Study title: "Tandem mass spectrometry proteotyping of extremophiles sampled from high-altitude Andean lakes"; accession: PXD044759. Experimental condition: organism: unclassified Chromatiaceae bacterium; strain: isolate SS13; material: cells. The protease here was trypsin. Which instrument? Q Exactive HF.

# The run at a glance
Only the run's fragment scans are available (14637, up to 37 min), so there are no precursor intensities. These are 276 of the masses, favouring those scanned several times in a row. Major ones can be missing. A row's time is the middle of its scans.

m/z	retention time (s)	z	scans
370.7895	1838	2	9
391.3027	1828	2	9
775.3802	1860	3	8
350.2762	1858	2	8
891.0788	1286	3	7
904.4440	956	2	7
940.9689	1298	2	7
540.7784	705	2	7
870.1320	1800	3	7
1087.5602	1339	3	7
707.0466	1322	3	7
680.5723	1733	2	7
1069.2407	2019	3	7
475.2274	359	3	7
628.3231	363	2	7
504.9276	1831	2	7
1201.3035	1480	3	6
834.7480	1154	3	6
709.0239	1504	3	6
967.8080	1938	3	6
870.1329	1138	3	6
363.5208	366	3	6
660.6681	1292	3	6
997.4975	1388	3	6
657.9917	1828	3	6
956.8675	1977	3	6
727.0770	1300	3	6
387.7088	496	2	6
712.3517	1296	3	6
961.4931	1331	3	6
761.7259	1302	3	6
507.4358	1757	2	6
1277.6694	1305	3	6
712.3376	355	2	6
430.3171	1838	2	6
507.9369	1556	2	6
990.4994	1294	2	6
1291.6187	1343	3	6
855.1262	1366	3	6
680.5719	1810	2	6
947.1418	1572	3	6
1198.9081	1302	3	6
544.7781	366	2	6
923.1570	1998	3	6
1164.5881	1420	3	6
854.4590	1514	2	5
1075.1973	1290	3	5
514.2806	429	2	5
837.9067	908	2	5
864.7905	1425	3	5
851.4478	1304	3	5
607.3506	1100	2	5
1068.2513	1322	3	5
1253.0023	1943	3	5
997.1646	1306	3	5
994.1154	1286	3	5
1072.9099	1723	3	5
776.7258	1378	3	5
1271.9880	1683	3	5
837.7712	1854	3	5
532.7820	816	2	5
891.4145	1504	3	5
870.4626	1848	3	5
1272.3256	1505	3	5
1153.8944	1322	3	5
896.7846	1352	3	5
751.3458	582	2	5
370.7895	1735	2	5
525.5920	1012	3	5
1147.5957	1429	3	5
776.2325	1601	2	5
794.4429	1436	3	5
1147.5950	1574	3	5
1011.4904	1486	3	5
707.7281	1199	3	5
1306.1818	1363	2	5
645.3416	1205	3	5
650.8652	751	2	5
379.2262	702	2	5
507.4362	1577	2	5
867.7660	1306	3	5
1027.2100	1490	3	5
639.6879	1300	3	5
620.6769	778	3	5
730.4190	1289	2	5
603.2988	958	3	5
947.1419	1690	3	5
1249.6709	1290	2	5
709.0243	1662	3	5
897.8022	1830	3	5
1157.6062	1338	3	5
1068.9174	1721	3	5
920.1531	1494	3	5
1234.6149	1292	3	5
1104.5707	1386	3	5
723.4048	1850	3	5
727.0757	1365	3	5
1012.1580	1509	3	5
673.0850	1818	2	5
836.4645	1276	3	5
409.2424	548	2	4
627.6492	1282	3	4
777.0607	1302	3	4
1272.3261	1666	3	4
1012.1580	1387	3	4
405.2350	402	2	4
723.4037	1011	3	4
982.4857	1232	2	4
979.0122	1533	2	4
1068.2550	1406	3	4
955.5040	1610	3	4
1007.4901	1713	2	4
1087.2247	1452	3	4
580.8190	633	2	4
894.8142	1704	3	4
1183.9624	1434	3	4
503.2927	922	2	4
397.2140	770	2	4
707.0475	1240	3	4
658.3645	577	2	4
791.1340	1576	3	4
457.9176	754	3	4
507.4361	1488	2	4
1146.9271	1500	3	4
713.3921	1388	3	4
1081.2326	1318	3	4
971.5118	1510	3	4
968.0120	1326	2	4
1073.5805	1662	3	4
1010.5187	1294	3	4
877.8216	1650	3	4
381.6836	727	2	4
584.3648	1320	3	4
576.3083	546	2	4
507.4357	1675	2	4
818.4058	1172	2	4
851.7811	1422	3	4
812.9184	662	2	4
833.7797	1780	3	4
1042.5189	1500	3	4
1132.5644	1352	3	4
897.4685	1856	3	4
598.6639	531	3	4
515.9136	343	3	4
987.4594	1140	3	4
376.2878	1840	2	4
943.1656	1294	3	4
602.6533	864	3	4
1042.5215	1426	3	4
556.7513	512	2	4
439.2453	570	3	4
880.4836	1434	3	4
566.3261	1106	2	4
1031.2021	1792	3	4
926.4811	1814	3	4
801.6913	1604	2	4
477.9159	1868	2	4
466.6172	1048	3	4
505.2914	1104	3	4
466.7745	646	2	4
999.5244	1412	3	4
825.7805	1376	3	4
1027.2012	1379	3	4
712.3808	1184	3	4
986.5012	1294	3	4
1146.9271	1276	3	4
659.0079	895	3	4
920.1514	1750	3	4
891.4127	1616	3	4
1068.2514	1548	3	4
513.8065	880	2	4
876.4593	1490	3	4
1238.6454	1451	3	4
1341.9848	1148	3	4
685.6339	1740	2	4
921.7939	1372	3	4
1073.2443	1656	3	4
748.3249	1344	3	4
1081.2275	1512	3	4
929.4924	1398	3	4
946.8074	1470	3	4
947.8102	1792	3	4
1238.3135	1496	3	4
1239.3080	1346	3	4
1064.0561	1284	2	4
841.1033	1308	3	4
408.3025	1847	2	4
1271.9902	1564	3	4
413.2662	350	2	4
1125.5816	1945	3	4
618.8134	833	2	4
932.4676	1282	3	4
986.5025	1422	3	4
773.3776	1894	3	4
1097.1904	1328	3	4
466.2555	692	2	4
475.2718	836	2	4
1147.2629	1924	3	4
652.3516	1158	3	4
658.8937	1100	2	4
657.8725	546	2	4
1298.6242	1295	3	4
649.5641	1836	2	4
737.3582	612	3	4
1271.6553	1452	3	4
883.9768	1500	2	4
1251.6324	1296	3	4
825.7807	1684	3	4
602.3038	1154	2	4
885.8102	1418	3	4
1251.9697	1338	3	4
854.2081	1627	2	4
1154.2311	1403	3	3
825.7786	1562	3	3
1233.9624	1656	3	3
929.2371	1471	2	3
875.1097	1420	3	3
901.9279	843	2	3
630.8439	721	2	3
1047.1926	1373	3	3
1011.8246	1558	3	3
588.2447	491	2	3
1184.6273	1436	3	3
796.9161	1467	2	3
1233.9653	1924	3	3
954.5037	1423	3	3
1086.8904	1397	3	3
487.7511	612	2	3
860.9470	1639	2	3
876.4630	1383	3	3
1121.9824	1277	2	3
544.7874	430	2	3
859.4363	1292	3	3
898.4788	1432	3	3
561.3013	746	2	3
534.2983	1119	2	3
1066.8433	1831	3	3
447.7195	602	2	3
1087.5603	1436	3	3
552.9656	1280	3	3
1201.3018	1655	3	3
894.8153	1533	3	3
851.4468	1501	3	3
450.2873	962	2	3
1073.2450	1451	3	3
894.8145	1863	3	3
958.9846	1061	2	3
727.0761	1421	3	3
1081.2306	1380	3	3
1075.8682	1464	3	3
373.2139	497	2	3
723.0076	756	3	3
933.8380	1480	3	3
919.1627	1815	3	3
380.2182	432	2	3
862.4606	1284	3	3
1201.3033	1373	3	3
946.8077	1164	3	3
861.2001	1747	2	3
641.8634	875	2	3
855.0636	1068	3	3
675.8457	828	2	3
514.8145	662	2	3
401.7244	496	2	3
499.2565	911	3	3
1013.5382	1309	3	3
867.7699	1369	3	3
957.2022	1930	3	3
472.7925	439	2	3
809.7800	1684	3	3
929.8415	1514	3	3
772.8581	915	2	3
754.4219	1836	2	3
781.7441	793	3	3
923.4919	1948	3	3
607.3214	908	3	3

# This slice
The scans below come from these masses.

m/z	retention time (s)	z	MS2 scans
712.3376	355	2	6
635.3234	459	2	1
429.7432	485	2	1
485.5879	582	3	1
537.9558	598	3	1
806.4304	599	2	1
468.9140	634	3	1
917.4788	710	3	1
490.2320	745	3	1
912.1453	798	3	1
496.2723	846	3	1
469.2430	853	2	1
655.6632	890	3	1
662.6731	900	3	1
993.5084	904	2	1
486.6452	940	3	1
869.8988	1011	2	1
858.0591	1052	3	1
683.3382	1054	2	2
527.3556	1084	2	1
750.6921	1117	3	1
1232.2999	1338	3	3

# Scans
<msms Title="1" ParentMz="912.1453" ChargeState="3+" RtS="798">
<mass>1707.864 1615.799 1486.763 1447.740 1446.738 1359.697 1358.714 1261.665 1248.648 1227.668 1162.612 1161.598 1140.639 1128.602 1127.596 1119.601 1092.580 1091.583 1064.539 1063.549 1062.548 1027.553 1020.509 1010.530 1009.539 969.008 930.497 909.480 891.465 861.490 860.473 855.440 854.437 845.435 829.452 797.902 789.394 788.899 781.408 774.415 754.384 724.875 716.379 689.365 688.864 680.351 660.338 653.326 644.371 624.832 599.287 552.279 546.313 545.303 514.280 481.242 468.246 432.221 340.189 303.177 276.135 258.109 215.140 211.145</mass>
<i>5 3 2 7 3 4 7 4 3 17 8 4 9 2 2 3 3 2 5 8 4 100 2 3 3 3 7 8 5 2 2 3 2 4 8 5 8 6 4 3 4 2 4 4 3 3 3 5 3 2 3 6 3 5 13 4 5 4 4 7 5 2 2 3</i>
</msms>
Proposed peptide: TIEHATKQPIEQMSLPTGQVIEQR
Reliability: confident
Not ruled out: none
Fragment annotation: 211.145 = int PI | 215.140 = b2+ | 258.109 = int EQ | 303.177 = y2+ | 340.189 = int PIE | 432.221 = y3+ | 468.246 = int QPIE | 481.242 = b4+ | 514.280 = y9++ | 545.303 = y4+ | 552.279 = b5+ | 599.287 = int PIEQM | 624.832 = b11++ | 644.371 = y5+ | 653.326 = b6+ | 680.351 = b12-NH3++ | 688.864 = b12++ | 689.365 = b12++ 13C | 754.384 = b13++ | 781.408 = b7+ | 788.899 = b14-H2O++ | 789.394 = b14-NH3++ | 797.902 = b14++ | 829.452 = y7+ | 845.435 = b15-H2O++ | 854.437 = b15++ | 891.465 = b8-H2O+ | 909.480 = b8+ | 930.497 = y8+ | 969.008 = y17-NH3++ | 1009.539 = y9-H2O+ | 1010.530 = y9-NH3+ | 1027.553 = y9+ | 1119.601 = b10+ | 1127.596 = y20++ | 1140.639 = y10+ | 1227.668 = y11+ | 1248.648 = b11+ | 1358.714 = y12+ | 1359.697 = b12-NH3+ | 1486.763 = y13+ | 1615.799 = y14+ | 1707.864 = b15+

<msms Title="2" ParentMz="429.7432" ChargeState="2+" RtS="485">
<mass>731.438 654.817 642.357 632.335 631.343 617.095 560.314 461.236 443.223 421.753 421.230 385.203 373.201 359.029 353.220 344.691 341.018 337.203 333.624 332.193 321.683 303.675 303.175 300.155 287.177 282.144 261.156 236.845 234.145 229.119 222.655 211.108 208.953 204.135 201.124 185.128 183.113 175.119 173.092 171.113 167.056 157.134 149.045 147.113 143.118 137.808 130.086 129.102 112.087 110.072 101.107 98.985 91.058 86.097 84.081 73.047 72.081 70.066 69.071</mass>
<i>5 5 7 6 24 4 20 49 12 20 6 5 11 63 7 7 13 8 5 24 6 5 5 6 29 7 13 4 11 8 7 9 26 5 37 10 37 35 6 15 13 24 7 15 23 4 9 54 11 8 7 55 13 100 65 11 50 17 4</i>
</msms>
Proposed peptide: unknown

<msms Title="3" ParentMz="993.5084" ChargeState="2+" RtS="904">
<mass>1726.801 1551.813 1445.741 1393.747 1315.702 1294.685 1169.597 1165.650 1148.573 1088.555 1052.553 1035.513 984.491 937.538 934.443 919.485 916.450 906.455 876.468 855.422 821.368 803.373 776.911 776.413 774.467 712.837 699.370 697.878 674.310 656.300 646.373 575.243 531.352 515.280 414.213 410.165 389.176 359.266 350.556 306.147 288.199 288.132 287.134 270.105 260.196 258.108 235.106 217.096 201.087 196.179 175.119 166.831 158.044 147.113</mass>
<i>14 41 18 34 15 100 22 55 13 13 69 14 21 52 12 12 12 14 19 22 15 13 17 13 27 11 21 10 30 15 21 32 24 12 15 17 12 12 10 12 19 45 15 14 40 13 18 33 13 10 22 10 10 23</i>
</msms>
Proposed peptide: FSAEGTVEIDYKDTAVLK
Reliability: confident
Not ruled out: none
Fragment annotation: 147.113 = y1+ | 201.087 = int AE | 217.096 = b2-H2O+ | 235.106 = b2+ | 258.108 = int AEG | 260.196 = y2+ | 288.132 = b3-H2O+ | 306.147 = b3+ | 359.266 = y3+ | 531.352 = y5+ | 575.243 = b6-H2O+ | 646.373 = y6+ | 674.310 = b7-H2O+ | 774.467 = y7+ | 776.413 = y14++ | 776.911 = y14++ 13C | 803.373 = b8-H2O+ | 821.368 = b8+ | 876.468 = y16++ | 906.455 = a9+ | 916.450 = b9-H2O+ | 934.443 = b9+ | 937.538 = y8+ | 984.491 = prec-H2O++ | 1052.553 = y9+ | 1165.650 = y10+ | 1294.685 = y11+ | 1393.747 = y12+ | 1551.813 = y14+ | 1726.801 = b16+

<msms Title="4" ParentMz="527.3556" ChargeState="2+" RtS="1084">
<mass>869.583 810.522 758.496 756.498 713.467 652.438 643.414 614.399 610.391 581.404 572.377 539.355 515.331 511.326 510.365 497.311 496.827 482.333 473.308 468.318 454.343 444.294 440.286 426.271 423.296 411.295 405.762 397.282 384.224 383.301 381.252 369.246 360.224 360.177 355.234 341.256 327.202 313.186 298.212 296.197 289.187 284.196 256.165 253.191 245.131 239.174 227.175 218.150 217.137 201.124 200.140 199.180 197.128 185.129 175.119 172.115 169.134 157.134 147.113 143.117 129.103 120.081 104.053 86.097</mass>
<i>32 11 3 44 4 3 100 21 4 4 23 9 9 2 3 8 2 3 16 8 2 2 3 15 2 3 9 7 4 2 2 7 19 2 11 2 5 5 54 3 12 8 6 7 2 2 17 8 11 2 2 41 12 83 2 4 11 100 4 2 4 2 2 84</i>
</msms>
Proposed peptide: AILIAVIAAAK
Reliability: confident
Not ruled out: none
Fragment annotation: 86.097 = L/I immonium | 129.103 = y1-H2O+ | 147.113 = y1+ | 157.134 = a2+ | 185.129 = b2+ | 199.180 = int IL-CO | 200.140 = y2-H2O+ | 201.124 = y2-NH3+ | 218.150 = y2+ | 227.175 = int IL | 256.165 = int IAA | 284.196 = int IAV | 289.187 = y3+ | 298.212 = b3+ | 327.202 = int IAAA | 355.234 = int AVIA | 360.224 = y4+ | 383.301 = a4+ | 397.282 = int LIAV | 411.295 = b4+ | 473.308 = y5+ | 482.333 = b5+ | 572.377 = y6+ | 581.404 = b6+ | 643.414 = y7+ | 756.498 = y8+ | 869.583 = y9+
Likely also present: MLPVVALVGR/2 at m/z 527.83, with 175.119 = y1+ | 245.131 = b2+ | 444.294 = y4+ | 515.331 = y5+ | 614.399 = y6+ | 713.467 = y7+ | 810.522 = y8+

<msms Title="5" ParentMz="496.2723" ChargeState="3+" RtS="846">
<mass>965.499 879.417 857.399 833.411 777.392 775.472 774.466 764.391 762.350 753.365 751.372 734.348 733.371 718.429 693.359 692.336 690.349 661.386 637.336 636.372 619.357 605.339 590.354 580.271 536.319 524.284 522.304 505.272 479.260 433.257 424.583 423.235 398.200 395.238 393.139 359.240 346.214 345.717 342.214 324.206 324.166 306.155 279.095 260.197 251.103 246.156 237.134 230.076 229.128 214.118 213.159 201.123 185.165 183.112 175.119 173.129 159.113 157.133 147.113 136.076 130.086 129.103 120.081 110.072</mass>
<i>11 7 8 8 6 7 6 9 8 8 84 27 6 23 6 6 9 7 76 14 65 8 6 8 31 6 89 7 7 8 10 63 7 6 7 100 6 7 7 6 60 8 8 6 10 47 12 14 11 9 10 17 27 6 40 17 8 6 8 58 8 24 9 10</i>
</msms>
Proposed peptide: SVHVITVNDYLAR
Reliability: confident
Not ruled out: none
Fragment annotation: 110.072 = H immonium | 136.076 = Y immonium | 159.113 = a2+ | 173.129 = int TV-CO | 175.119 = y1+ | 183.112 = int TV-H2O | 185.165 = int VI-CO | 201.123 = int TV | 213.159 = int VI | 214.118 = int VN | 229.128 = y2-NH3+ | 230.076 = int ND | 237.134 = int VH | 246.156 = y2+ | 251.103 = int DY-CO | 279.095 = int DY | 306.155 = b3-H2O+ | 324.166 = b3+ | 342.214 = y3-NH3+ | 359.240 = y3+ | 393.139 = int NDY | 395.238 = a4+ | 423.235 = b4+ | 505.272 = y4-NH3+ | 522.304 = y4+ | 536.319 = b5+ | 619.357 = b6-H2O+ | 637.336 = y5+ | 718.429 = b7-H2O+ | 734.348 = y6-NH3+ | 751.372 = y6+ | 833.411 = y7-NH3+ | 965.499 = b9+

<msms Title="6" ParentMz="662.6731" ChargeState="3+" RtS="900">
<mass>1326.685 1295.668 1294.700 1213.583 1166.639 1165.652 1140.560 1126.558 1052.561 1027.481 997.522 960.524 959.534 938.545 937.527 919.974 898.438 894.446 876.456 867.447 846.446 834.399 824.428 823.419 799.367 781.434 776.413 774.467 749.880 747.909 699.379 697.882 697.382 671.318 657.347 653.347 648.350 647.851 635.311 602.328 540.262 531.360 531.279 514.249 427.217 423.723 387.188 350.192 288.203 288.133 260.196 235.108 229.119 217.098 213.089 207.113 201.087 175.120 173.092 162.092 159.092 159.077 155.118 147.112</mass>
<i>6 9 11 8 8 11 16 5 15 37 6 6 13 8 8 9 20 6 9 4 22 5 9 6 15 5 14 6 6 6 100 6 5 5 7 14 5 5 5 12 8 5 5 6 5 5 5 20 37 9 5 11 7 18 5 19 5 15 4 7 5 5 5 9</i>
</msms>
The same neutral mass as scan 3, at another charge and at about the same time. Shared peaks include that scan's y5+, y7+, y8+, y9+, y10+, y11+, y14++ and y16++.
Proposed peptide: FSAEGTVEIDYKDTAVLK
Reliability: confident
Not ruled out: none
Fragment annotation: 147.112 = y1+ | 207.113 = a2+ | 217.098 = b2-H2O+ | 235.108 = b2+ | 260.196 = y2+ | 288.133 = b3-H2O+ | 387.188 = int EGTV | 531.360 = y5+ | 647.851 = y11++ | 648.350 = y11++ 13C | 697.382 = y12++ | 697.882 = y12++ 13C | 747.909 = y13++ | 774.467 = y7+ | 776.413 = y14++ | 867.447 = y16-H2O++ | 876.456 = y16++ | 919.974 = y17++ | 937.527 = y8+ | 1052.561 = y9+ | 1165.652 = y10+ | 1294.700 = y11+

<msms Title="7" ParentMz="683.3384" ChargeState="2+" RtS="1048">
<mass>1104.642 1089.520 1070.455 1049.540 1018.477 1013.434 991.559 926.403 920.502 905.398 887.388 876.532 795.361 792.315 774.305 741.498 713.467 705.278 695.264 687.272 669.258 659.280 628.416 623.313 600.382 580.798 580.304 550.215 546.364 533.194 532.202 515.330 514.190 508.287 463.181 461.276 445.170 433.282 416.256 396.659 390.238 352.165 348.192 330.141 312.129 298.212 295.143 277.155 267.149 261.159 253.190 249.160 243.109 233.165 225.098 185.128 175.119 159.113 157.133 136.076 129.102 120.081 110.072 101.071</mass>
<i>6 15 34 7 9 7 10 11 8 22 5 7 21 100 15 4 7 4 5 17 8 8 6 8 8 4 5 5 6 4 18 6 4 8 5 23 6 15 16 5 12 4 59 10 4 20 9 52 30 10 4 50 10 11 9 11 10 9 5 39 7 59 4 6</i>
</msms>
Proposed peptide: YLALLPYSDSHS
Reliability: confident
Not ruled out: none
Fragment annotation: 110.072 = H immonium | 136.076 = Y immonium | 157.133 = int LA-CO | 185.128 = int LA | 225.098 = y2-H2O+ | 243.109 = y2+ | 249.160 = a2+ | 277.155 = b2+ | 298.212 = int LAL | 312.129 = y3-H2O+ | 330.141 = y3+ | 348.192 = b3+ | 396.659 = y7++ | 433.282 = a4+ | 445.170 = y4+ | 461.276 = b4+ | 463.181 = int PYSD | 514.190 = y5-H2O+ | 532.202 = y5+ | 550.215 = int PYSDS | 687.272 = int PYSDSH | 695.264 = y6+ | 774.305 = y7-H2O+ | 792.315 = y7+ | 887.388 = y8-H2O+ | 905.398 = y8+ | 1018.477 = y9+ | 1089.520 = y10+

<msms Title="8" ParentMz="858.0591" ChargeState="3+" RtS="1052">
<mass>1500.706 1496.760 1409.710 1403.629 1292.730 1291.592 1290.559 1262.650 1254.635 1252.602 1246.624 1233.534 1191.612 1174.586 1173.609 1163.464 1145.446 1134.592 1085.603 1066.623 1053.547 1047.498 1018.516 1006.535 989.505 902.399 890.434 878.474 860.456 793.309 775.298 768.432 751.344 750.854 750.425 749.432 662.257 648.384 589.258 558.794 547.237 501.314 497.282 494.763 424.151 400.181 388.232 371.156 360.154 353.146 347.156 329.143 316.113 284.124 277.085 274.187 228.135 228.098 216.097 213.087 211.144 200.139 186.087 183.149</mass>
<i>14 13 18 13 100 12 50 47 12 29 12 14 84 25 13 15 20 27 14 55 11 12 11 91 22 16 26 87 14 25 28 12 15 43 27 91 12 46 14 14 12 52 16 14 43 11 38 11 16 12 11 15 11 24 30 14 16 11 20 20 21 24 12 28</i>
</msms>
Proposed peptide: SSATAEDMPDASFAGQQETFLNVR
Reliability: confident
Not ruled out: none
Fragment annotation: 186.087 = int GQ | 200.139 = int LN-CO | 213.087 = int PD | 228.098 = b3-H2O+ | 228.135 = int LN | 274.187 = y2+ | 284.124 = int PDA | 316.113 = int AED | 329.143 = b4-H2O+ | 347.156 = b4+ | 371.156 = int PDAS | 388.232 = y3+ | 400.181 = b5-H2O+ | 494.763 = y8-H2O++ | 501.314 = y4+ | 547.237 = b6+ | 558.794 = y9-H2O++ | 589.258 = int PDASFA | 648.384 = y5+ | 662.257 = b7+ | 749.432 = y6+ | 775.298 = b8-H2O+ | 793.309 = b8+ | 860.456 = y7-H2O+ | 878.474 = y7+ | 890.434 = y16++ | 989.505 = y8-NH3+ | 1006.535 = y8+ | 1134.592 = y9+ | 1145.446 = b12-H2O+ | 1163.464 = b12+ | 1173.609 = y10-H2O+ | 1174.586 = y10-NH3+ | 1191.612 = y10+ | 1262.650 = y11+ | 1409.710 = y12+ | 1496.760 = y13+

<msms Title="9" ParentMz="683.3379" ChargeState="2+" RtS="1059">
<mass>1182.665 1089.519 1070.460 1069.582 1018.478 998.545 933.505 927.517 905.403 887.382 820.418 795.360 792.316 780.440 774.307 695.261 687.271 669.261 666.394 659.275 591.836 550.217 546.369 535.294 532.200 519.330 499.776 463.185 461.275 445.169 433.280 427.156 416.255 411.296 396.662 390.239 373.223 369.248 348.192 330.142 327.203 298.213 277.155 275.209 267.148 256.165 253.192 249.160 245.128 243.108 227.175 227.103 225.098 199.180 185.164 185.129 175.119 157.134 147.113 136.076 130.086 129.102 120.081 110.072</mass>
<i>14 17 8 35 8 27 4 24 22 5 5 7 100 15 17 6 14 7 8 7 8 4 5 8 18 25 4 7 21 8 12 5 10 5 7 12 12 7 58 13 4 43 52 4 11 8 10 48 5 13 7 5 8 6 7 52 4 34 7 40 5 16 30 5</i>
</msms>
Same precursor as scan 7 and at about the same time. Recurring here: scan 7's y4+, y5+, y6+, y7+, y7++, y8+, y9+ and y10+.
Proposed peptide: YLALLPYSDSHS
Reliability: confident
Not ruled out: none
Fragment annotation: 110.072 = H immonium | 136.076 = Y immonium | 199.180 = int LL-CO | 225.098 = y2-H2O+ | 227.175 = int LL | 243.108 = y2+ | 249.160 = a2+ | 277.155 = b2+ | 330.142 = y3+ | 348.192 = b3+ | 396.662 = y7++ | 411.296 = int LALL | 427.156 = y4-H2O+ | 433.280 = a4+ | 445.169 = y4+ | 461.275 = b4+ | 463.185 = int PYSD | 532.200 = y5+ | 550.217 = int PYSDS | 687.271 = int PYSDSH | 695.261 = y6+ | 774.307 = y7-H2O+ | 792.316 = y7+ | 887.382 = y8-H2O+ | 905.403 = y8+ | 1018.478 = y9+ | 1089.519 = y10+
Likely also present: ALLAAFNFPFKK/2 at m/z 683.90, with 147.113 = y1+ | 185.129 = b2+ | 275.209 = y2+ | 298.213 = b3+ | 369.248 = b4+ | 519.330 = y4+ | 666.394 = y5+ | 780.440 = y6+ | 998.545 = y8+ | 1069.582 = y9+ | 1182.665 = y10+

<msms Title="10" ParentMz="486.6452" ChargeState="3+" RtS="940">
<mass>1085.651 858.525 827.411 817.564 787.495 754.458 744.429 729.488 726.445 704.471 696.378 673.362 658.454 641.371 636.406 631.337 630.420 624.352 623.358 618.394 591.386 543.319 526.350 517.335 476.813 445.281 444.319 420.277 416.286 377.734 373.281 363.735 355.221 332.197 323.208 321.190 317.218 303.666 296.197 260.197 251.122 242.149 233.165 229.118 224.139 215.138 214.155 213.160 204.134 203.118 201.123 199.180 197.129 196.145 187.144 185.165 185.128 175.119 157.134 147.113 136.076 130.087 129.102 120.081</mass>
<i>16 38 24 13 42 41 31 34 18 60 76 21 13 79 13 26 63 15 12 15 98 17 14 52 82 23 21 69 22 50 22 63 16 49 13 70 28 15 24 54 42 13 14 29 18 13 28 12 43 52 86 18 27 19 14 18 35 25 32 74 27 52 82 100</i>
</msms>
Proposed peptide: LRKQDIIFAILK
Reliability: confident
Not ruled out: none
Fragment annotation: 120.081 = F immonium | 129.102 = y1-H2O+ | 130.087 = y1-NH3+ | 147.113 = y1+ | 187.144 = y3++ | 260.197 = y2+ | 296.197 = y5++ | 321.190 = b5++ | 332.197 = int IFA | 373.281 = y3+ | 377.734 = b6++ | 444.319 = y4+ | 445.281 = int IIFA | 526.350 = b4+ | 591.386 = y5+ | 623.358 = b5-H2O+ | 624.352 = b5-NH3+ | 641.371 = b5+ | 704.471 = y6+ | 754.458 = b6+ | 1085.651 = b9+

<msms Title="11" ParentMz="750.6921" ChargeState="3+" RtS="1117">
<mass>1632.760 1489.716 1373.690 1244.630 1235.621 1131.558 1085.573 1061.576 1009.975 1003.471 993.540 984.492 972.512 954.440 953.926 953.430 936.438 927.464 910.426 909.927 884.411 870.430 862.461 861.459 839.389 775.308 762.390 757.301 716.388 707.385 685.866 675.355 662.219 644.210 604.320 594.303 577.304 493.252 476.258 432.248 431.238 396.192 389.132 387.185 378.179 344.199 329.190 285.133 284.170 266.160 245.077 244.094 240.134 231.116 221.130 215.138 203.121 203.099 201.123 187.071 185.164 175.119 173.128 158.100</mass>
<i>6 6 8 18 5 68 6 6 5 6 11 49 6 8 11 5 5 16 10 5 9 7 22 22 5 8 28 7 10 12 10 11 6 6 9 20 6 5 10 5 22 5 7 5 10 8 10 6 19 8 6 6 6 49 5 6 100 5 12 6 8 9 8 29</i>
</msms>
Proposed peptide: MVLSGEGSDELFGGYLYFHK picked at isotope +1
Reliability: tentative
Not ruled out: MVLSGEGSDEIFGGYLYFHK picked at isotope +1, tentative
Fragment annotation, assuming the first: 173.128 = int LS-CO | 187.071 = int GE | 201.123 = int LS | 203.121 = a2+ | 231.116 = b2+ | 244.094 = int GEG | 245.077 = int DE | 266.160 = y2-H2O+ | 284.170 = y2+ | 285.133 = int FH | 344.199 = b3+ | 387.185 = int LSGE | 389.132 = int EGSD | 594.303 = y4+ | 707.385 = y5+ | 909.927 = y16++ | 910.426 = y16++ 13C | 927.464 = y7+ | 953.430 = y17++ | 953.926 = y17++ 13C | 984.492 = y8+ | 1009.975 = y18++ | 1131.558 = y9+ | 1244.630 = y10+ | 1373.690 = y11+ | 1632.760 = y14+

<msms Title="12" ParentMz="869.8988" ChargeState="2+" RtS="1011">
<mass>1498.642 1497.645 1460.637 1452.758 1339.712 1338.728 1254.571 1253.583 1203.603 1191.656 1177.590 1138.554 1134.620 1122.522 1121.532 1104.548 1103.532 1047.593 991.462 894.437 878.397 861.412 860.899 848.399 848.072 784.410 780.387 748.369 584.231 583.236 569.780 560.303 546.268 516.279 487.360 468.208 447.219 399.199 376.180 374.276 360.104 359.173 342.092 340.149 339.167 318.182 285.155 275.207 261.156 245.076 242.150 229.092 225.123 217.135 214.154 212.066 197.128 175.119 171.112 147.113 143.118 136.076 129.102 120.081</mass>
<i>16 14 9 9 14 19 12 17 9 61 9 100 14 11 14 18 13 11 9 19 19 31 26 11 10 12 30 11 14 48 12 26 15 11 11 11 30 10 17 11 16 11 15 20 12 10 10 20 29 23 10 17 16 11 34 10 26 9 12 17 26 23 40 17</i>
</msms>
Proposed peptide: QLDEDPFNGYLADNK
Reliability: confident
Not ruled out: none
Fragment annotation: 120.081 = F immonium | 129.102 = y1-H2O+ | 136.076 = Y immonium | 147.113 = y1+ | 214.154 = a2+ | 225.123 = b2-NH3+ | 242.150 = b2+ | 245.076 = int DE | 261.156 = y2+ | 339.167 = b3-H2O+ | 340.149 = b3-NH3+ | 342.092 = int DED-H2O | 359.173 = int PFN | 360.104 = int DED | 376.180 = y3+ | 447.219 = y4+ | 468.208 = b4-H2O+ | 560.303 = y5+ | 569.780 = y10++ | 583.236 = b5-H2O+ | 780.387 = y7+ | 860.899 = prec-H2O++ | 894.437 = y8+ | 1121.532 = y10-NH3+ | 1138.554 = y10+ | 1253.583 = y11+ | 1460.637 = b13-H2O+ | 1497.645 = y13+ | 1498.642 = y13+ 13C
Likely also present: AVNNFGSSWTWLVKK/2 at m/z 868.96, with 171.112 = b2+ | 275.207 = y2+ | 285.155 = b3+ | 374.276 = y3+ | 399.199 = b4+ | 487.360 = y4+ | 546.268 = b5+ | 1047.593 = y8+ | 1191.656 = y10+ | 1338.728 = y11+ | 1452.758 = y12+

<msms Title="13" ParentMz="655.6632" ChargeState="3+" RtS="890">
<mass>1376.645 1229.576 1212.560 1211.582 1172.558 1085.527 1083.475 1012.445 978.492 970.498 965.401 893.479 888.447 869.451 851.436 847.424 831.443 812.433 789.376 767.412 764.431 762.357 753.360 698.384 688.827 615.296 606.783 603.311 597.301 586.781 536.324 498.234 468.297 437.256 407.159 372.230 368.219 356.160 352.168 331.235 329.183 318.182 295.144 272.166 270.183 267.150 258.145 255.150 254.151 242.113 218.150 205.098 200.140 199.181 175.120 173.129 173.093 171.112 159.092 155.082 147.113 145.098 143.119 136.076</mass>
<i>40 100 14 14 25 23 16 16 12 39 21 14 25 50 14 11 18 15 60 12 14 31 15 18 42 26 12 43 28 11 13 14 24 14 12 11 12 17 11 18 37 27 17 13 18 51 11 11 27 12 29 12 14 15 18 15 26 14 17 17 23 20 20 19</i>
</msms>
Proposed peptide: ATVGIFFGSDTGNTEHIAK
Reliability: confident
Not ruled out: none
Fragment annotation: 143.119 = int GI-CO | 145.098 = a2+ | 147.113 = y1+ | 155.082 = b2-H2O+ | 171.112 = int GI | 173.093 = b2+ | 200.140 = y2-H2O+ | 205.098 = int FG | 218.150 = y2+ | 254.151 = b3-H2O+ | 258.145 = int TVG | 267.150 = int FF-CO | 270.183 = int VGI | 295.144 = int FF | 318.182 = int GIF | 329.183 = b4+ | 331.235 = y3+ | 352.168 = int FFG | 407.159 = int FGSD | 468.297 = y4+ | 586.781 = y11++ | 606.783 = y12-NH3++ | 615.296 = y12++ | 688.827 = y13++ | 698.384 = y6+ | 753.360 = y14-H2O++ | 762.357 = y14++ | 812.433 = y7+ | 847.424 = y16++ | 851.436 = y8-H2O+ | 869.451 = y8+ | 970.498 = y9+ | 1085.527 = y10+ | 1172.558 = y11+ | 1211.582 = y12-H2O+ | 1212.560 = y12-NH3+ | 1229.576 = y12+ | 1376.645 = y13+

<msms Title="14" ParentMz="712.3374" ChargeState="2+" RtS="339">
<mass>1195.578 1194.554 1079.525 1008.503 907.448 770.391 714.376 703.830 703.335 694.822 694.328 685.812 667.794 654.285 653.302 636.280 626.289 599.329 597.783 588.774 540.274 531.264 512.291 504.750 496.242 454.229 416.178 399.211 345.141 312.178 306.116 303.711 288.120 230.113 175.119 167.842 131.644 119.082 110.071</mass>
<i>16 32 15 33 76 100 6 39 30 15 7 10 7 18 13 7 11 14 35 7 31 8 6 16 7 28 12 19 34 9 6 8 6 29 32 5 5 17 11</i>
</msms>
Proposed peptide: TQDATHGNSLSHR
Reliability: confident
Not ruled out: none
Fragment annotation: 110.071 = H immonium | 175.119 = y1+ | 230.113 = b2+ | 288.120 = int DAT | 312.178 = y2+ | 345.141 = b3+ | 399.211 = y3+ | 416.178 = b4+ | 454.229 = y8++ | 496.242 = y9-NH3++ | 504.750 = y9++ | 512.291 = y4+ | 531.264 = y10-H2O++ | 540.274 = y10++ | 588.774 = y11-H2O++ | 597.783 = y11++ | 599.329 = y5+ | 626.289 = a6+ | 636.280 = b6-H2O+ | 653.302 = y12-NH3++ | 654.285 = b6+ | 703.335 = prec-H2O++ | 703.830 = prec-NH3++ | 770.391 = y7+ | 907.448 = y8+ | 1008.503 = y9+ | 1079.525 = y10+ | 1194.554 = y11+

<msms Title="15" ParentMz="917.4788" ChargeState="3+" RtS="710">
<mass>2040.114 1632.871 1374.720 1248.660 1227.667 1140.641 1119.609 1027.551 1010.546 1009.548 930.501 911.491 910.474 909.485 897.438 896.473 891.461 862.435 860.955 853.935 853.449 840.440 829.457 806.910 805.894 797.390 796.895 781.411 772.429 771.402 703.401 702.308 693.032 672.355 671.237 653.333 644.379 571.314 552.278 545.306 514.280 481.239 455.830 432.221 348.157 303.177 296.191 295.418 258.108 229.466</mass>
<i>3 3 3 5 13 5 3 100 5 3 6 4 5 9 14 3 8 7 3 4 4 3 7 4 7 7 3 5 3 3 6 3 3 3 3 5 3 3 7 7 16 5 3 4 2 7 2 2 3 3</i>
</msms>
Relative to scan 1, the neutral mass is about 16.00 Da heavier. Shared peaks include scan 1's y4+, y5+, y7+, y8+, y9+, y9++, y10+ and y11+. Shifted by that mass, divided by the ion's charge: scan 1's b14++ to 805.894, b15++ to 862.435, y12+ to 1374.720.
Proposed peptide: TIEHATKQPIEQM(+15.99)SLPTGQVIEQR
Reliability: confident
Not ruled out: none
Fragment annotation: 258.108 = int EQ | 303.177 = y2+ | 348.157 = int M(+15.99)SL | 432.221 = y3+ | 481.239 = b4+ | 514.280 = y9++ | 545.306 = y4+ | 552.278 = b5+ | 644.379 = y5+ | 653.333 = b6+ | 772.429 = y6+ | 781.411 = b7+ | 796.895 = b14-H2O++ | 797.390 = b14-NH3++ | 805.894 = b14++ | 829.457 = y7+ | 853.449 = b15-H2O++ | 853.935 = b15-NH3++ | 862.435 = b15++ | 891.461 = b8-H2O+ | 909.485 = b8+ | 911.491 = prec-H2O+++ | 930.501 = y8+ | 1009.548 = y9-H2O+ | 1010.546 = y9-NH3+ | 1027.551 = y9+ | 1119.609 = b10+ | 1140.641 = y10+ | 1227.667 = y11+ | 1248.660 = b11+ | 1374.720 = y12+

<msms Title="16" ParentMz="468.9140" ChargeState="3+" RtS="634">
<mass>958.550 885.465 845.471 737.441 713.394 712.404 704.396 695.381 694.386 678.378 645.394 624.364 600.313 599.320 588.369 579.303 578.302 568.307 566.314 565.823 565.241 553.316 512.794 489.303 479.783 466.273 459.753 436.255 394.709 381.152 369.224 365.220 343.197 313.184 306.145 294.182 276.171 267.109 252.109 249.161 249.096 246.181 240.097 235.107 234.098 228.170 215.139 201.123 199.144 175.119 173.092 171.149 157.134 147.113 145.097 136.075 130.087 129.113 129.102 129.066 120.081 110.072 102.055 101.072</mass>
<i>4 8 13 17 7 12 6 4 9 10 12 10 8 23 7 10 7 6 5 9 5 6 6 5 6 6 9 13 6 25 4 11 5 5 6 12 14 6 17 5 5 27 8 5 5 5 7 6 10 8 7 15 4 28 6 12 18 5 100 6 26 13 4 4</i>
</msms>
Proposed peptide: GGHEPSKLYAAFK
Reliability: confident
Not ruled out: none
Fragment annotation: 102.055 = E immonium | 110.072 = H immonium | 120.081 = F immonium | 129.102 = y1-H2O+ | 130.087 = y1-NH3+ | 136.075 = Y immonium | 147.113 = y1+ | 234.098 = b3-H2O+ | 252.109 = b3+ | 276.171 = y2-H2O+ | 294.182 = y2+ | 306.145 = int YAA | 365.220 = y3+ | 381.152 = b4+ | 394.709 = b8-H2O++ | 436.255 = y4+ | 512.794 = y9++ | 565.241 = b6+ | 568.307 = y10-H2O++ | 599.320 = y5+ | 695.381 = y6-NH3+ | 712.404 = y6+

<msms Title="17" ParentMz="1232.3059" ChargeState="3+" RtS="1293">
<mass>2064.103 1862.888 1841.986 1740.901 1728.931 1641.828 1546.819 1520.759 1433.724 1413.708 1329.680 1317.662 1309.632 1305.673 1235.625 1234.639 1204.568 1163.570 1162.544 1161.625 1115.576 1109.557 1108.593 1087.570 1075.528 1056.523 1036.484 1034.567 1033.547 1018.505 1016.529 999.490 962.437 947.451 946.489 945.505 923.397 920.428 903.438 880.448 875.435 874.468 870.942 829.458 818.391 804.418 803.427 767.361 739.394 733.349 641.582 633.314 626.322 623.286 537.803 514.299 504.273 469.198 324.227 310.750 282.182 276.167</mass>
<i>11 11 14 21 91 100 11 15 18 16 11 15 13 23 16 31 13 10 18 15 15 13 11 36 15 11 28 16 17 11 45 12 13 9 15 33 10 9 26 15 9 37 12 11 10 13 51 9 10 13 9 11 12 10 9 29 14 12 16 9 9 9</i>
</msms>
Proposed peptide: ALMMSTNNVLSPANGEPIIVPSQDVVLGLYYMTR picked at isotope +1
Reliability: tentative
Not ruled out: ALMMSTNNVLSPAN(+0.98)GEPIIVPSQDVVLGLYYMTR, doubtful
Fragment annotation, assuming the first: 276.167 = y2+ | 324.227 = int PII | 870.942 = y15++ | 903.438 = y7+ | 962.437 = b9+ | 999.490 = y8-NH3+ | 1016.529 = y8+ | 1075.528 = b10+ | 1115.576 = y9+ | 1162.544 = b11+ | 1329.680 = y11+ | 1641.828 = y14+ | 1740.901 = y15+ | 2064.103 = y18+

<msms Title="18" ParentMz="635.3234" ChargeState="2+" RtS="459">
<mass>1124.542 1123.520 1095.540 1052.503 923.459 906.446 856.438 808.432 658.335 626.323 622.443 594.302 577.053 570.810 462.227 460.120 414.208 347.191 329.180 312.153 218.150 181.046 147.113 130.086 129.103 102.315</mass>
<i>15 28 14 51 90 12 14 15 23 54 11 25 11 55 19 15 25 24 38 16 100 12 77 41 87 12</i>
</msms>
Proposed peptide: EQRPTPVDEAK
Reliability: fairly confident
Not ruled out: none
Fragment annotation: 129.103 = y1-H2O+ | 130.086 = y1-NH3+ | 147.113 = y1+ | 218.150 = y2+ | 312.153 = int PVD | 329.180 = y3-H2O+ | 347.191 = y3+ | 414.208 = b3+ | 462.227 = y4+ | 570.810 = y10++ | 594.302 = b5-H2O+ | 626.323 = prec-H2O++ | 658.335 = y6+ | 808.432 = b7+ | 856.438 = y8+ | 906.446 = b8-NH3+ | 923.459 = b8+ | 1052.503 = b9+ | 1095.540 = a10+ | 1123.520 = b10+

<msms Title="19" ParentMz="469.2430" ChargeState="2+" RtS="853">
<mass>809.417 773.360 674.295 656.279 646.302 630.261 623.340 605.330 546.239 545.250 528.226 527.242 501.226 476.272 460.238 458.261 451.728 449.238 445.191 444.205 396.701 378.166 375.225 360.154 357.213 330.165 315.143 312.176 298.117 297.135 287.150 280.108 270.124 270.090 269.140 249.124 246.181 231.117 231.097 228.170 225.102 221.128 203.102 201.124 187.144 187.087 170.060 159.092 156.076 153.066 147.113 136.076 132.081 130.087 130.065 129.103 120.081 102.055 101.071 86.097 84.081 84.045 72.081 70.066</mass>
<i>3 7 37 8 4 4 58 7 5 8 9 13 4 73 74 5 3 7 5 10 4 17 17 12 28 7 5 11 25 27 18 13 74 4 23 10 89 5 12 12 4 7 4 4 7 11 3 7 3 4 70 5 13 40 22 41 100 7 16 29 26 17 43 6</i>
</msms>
Proposed peptide: QWFTEVK
Reliability: confident
Not ruled out: none
Fragment annotation: 72.081 = V immonium | 84.045 = E-H2O immonium | 84.081 = K-NH3 immonium | 101.071 = a1+ | 102.055 = E immonium | 120.081 = F immonium | 129.103 = y1-H2O+ | 130.087 = y1-NH3+ | 147.113 = y1+ | 159.092 = W immonium | 203.102 = int TE-CO | 221.128 = int FT-CO | 228.170 = y2-H2O+ | 231.097 = int TE | 246.181 = y2+ | 249.124 = int FT | 287.150 = a2+ | 297.135 = b2-H2O+ | 298.117 = b2-NH3+ | 312.176 = y5++ | 315.143 = b2+ | 330.165 = int TEV | 357.213 = y3-H2O+ | 360.154 = int FTE-H2O | 375.225 = y3+ | 378.166 = int FTE | 396.701 = y6-NH3++ | 444.205 = b3-H2O+ | 445.191 = b3-NH3+ | 458.261 = y4-H2O+ | 460.238 = prec-H2O++ | 476.272 = y4+ | 545.250 = b4-H2O+ | 546.239 = b4-NH3+ | 605.330 = y5-H2O+ | 623.340 = y5+ | 674.295 = b5-H2O+ | 773.360 = b6-H2O+ | 809.417 = y6+

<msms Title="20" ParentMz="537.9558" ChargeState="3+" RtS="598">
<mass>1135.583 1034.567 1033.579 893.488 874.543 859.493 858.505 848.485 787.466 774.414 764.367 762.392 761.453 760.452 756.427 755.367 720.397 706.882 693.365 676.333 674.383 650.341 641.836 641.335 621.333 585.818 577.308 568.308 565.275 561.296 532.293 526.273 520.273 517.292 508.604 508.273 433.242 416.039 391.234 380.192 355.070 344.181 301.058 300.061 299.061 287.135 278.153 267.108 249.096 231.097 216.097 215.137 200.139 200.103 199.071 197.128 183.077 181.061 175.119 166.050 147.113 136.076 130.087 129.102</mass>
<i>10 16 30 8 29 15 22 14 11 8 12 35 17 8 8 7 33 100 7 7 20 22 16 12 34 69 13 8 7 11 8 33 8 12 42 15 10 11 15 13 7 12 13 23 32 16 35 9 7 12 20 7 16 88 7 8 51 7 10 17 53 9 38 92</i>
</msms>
Proposed peptide: AQLEHGQKVTELMK
Reliability: confident
Not ruled out: none
Fragment annotation: 129.102 = y1-H2O+ | 130.087 = y1-NH3+ | 147.113 = y1+ | 183.077 = b2-NH3+ | 200.103 = b2+ | 231.097 = int TE | 249.096 = int EH-H2O | 267.108 = int EH | 278.153 = y2+ | 344.181 = int TEL | 380.192 = int LEH | 391.234 = y3+ | 517.292 = y9++ | 520.273 = y4+ | 577.308 = y10-NH3++ | 585.818 = y10++ | 621.333 = y5+ | 641.335 = y11-H2O++ | 641.836 = y11-NH3++ | 650.341 = y11++ | 706.882 = y12++ | 720.397 = y6+ | 762.392 = y13-NH3++ | 764.367 = b7+ | 848.485 = y7+ | 1033.579 = y9+

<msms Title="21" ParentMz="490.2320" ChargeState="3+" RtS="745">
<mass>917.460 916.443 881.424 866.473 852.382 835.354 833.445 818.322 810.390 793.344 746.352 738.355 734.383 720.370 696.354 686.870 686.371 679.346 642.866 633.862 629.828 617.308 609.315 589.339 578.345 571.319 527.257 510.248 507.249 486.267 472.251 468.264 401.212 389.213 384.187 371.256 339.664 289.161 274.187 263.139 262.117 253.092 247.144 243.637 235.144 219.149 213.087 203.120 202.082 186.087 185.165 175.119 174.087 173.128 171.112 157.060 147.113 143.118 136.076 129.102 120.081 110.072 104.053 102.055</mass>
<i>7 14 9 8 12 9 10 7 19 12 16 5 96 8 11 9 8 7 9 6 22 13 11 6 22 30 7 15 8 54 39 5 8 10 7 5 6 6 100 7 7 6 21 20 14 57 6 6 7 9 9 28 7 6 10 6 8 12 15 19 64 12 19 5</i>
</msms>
Proposed peptide: NSVDHGIEMPDVR
Reliability: confident
Not ruled out: none
Fragment annotation: 102.055 = E immonium | 104.053 = M immonium | 110.072 = H immonium | 174.087 = a2+ | 175.119 = y1+ | 202.082 = b2+ | 243.637 = y4++ | 274.187 = y2+ | 389.213 = y3+ | 486.267 = y4+ | 527.257 = y9++ | 617.308 = y5+ | 746.352 = y6+ | 835.354 = b8-NH3+ | 852.382 = b8+

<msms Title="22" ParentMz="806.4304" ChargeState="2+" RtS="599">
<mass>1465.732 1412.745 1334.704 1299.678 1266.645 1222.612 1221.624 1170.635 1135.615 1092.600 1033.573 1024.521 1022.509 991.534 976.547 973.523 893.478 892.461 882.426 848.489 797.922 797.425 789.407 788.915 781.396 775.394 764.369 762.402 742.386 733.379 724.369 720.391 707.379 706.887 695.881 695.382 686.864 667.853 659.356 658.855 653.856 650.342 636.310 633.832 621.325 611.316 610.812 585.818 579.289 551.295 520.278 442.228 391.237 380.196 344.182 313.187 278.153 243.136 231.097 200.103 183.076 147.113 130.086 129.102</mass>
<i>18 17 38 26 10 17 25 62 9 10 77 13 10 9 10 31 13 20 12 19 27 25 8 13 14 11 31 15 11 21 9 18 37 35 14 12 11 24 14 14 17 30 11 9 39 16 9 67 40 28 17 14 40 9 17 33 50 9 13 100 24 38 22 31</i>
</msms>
Same neutral mass as scan 20, in a different charge state and at about the same time. The peaks in common include scan 20's y4+, y5+, y6+, y7+, y9+, y10++, y11++ and y12++.
Proposed peptide: AQLEHGQKVTELMK
Reliability: confident
Not ruled out: none
Fragment annotation: 129.102 = y1-H2O+ | 130.086 = y1-NH3+ | 147.113 = y1+ | 183.076 = b2-NH3+ | 200.103 = b2+ | 231.097 = int TE | 243.136 = int LE | 278.153 = y2+ | 313.187 = b3+ | 344.182 = int TEL | 380.196 = int LEH | 391.237 = y3+ | 442.228 = b4+ | 520.278 = y4+ | 551.295 = a5+ | 579.289 = b5+ | 585.818 = y10++ | 611.316 = b11++ | 621.325 = y5+ | 636.310 = b6+ | 650.342 = y11++ | 658.855 = b12-H2O++ | 659.356 = b12-H2O++ 13C | 667.853 = b12++ | 706.887 = y12++ | 720.391 = y6+ | 724.369 = b13-H2O++ | 733.379 = b13++ | 762.402 = y13-NH3++ | 764.369 = b7+ | 797.425 = prec-H2O++ | 797.922 = prec-NH3++ | 848.489 = y7+ | 892.461 = b8+ | 973.523 = b9-H2O+ | 976.547 = y8+ | 991.534 = b9+ | 1033.573 = y9+ | 1170.635 = y10+ | 1221.624 = b11+ | 1299.678 = y11+ | 1334.704 = b12+ | 1412.745 = y12+ | 1465.732 = b13+

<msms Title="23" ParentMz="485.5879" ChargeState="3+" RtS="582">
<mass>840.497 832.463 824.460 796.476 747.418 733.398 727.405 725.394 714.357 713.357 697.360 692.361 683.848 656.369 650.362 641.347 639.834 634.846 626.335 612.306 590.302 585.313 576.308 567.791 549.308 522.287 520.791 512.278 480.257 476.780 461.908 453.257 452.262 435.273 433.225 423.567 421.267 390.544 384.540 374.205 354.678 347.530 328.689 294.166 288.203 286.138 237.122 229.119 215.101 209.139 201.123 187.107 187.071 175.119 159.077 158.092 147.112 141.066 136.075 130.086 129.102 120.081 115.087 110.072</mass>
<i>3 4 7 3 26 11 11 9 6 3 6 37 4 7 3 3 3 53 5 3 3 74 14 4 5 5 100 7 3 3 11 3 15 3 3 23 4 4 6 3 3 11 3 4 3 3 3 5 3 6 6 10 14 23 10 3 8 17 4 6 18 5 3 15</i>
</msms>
Proposed peptide: ADVEHRPTNFIR
Reliability: confident
Not ruled out: none
Fragment annotation: 110.072 = H immonium | 120.081 = F immonium | 158.092 = y1-NH3+ | 159.077 = a2+ | 175.119 = y1+ | 187.071 = b2+ | 187.107 = int DV-CO | 201.123 = int VE-CO | 215.101 = int DV | 229.119 = int VE | 286.138 = b3+ | 288.203 = y2+ | 294.166 = int HR | 354.678 = b6++ | 390.544 = y9+++ | 423.567 = y10+++ | 435.273 = y3+ | 452.262 = y7++ | 461.908 = y11+++ | 512.278 = y8-NH3++ | 520.791 = y8++ | 549.308 = y4+ | 576.308 = y9-H2O++ | 585.313 = y9++ | 626.335 = y10-NH3++ | 634.846 = y10++ | 650.362 = y5+ | 683.848 = y11-NH3++ | 692.361 = y11++ | 747.418 = y6+

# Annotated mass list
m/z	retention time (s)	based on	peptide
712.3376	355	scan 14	TQDATHGNSLSHR
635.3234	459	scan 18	EQRPTPVDEAK
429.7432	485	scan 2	unlabelled
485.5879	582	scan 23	ADVEHRPTNFIR
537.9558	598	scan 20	AQLEHGQKVTELMK
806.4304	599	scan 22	AQLEHGQKVTELMK
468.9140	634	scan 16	GGHEPSKLYAAFK
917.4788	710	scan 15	TIEHATKQPIEQM(+15.99)SLPTGQVIEQR
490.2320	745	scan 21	NSVDHGIEMPDVR
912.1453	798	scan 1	TIEHATKQPIEQMSLPTGQVIEQR
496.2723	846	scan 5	SVHVITVNDYLAR
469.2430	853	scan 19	QWFTEVK
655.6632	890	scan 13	ATVGIFFGSDTGNTEHIAK
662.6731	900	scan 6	FSAEGTVEIDYKDTAVLK
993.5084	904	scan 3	FSAEGTVEIDYKDTAVLK
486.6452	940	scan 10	LRKQDIIFAILK
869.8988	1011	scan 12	QLDEDPFNGYLADNK
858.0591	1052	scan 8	SSATAEDMPDASFAGQQETFLNVR
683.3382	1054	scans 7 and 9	YLALLPYSDSHS
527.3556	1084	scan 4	AILIAVIAAAK
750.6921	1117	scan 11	MVLSGEGSDELFGGYLYFHK picked at isotope +1 (I or L uncertain)
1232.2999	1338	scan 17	ALMMSTNNVLSPANGEPIIVPSQDVVLGLYYMTR picked at isotope +1 (uncertain)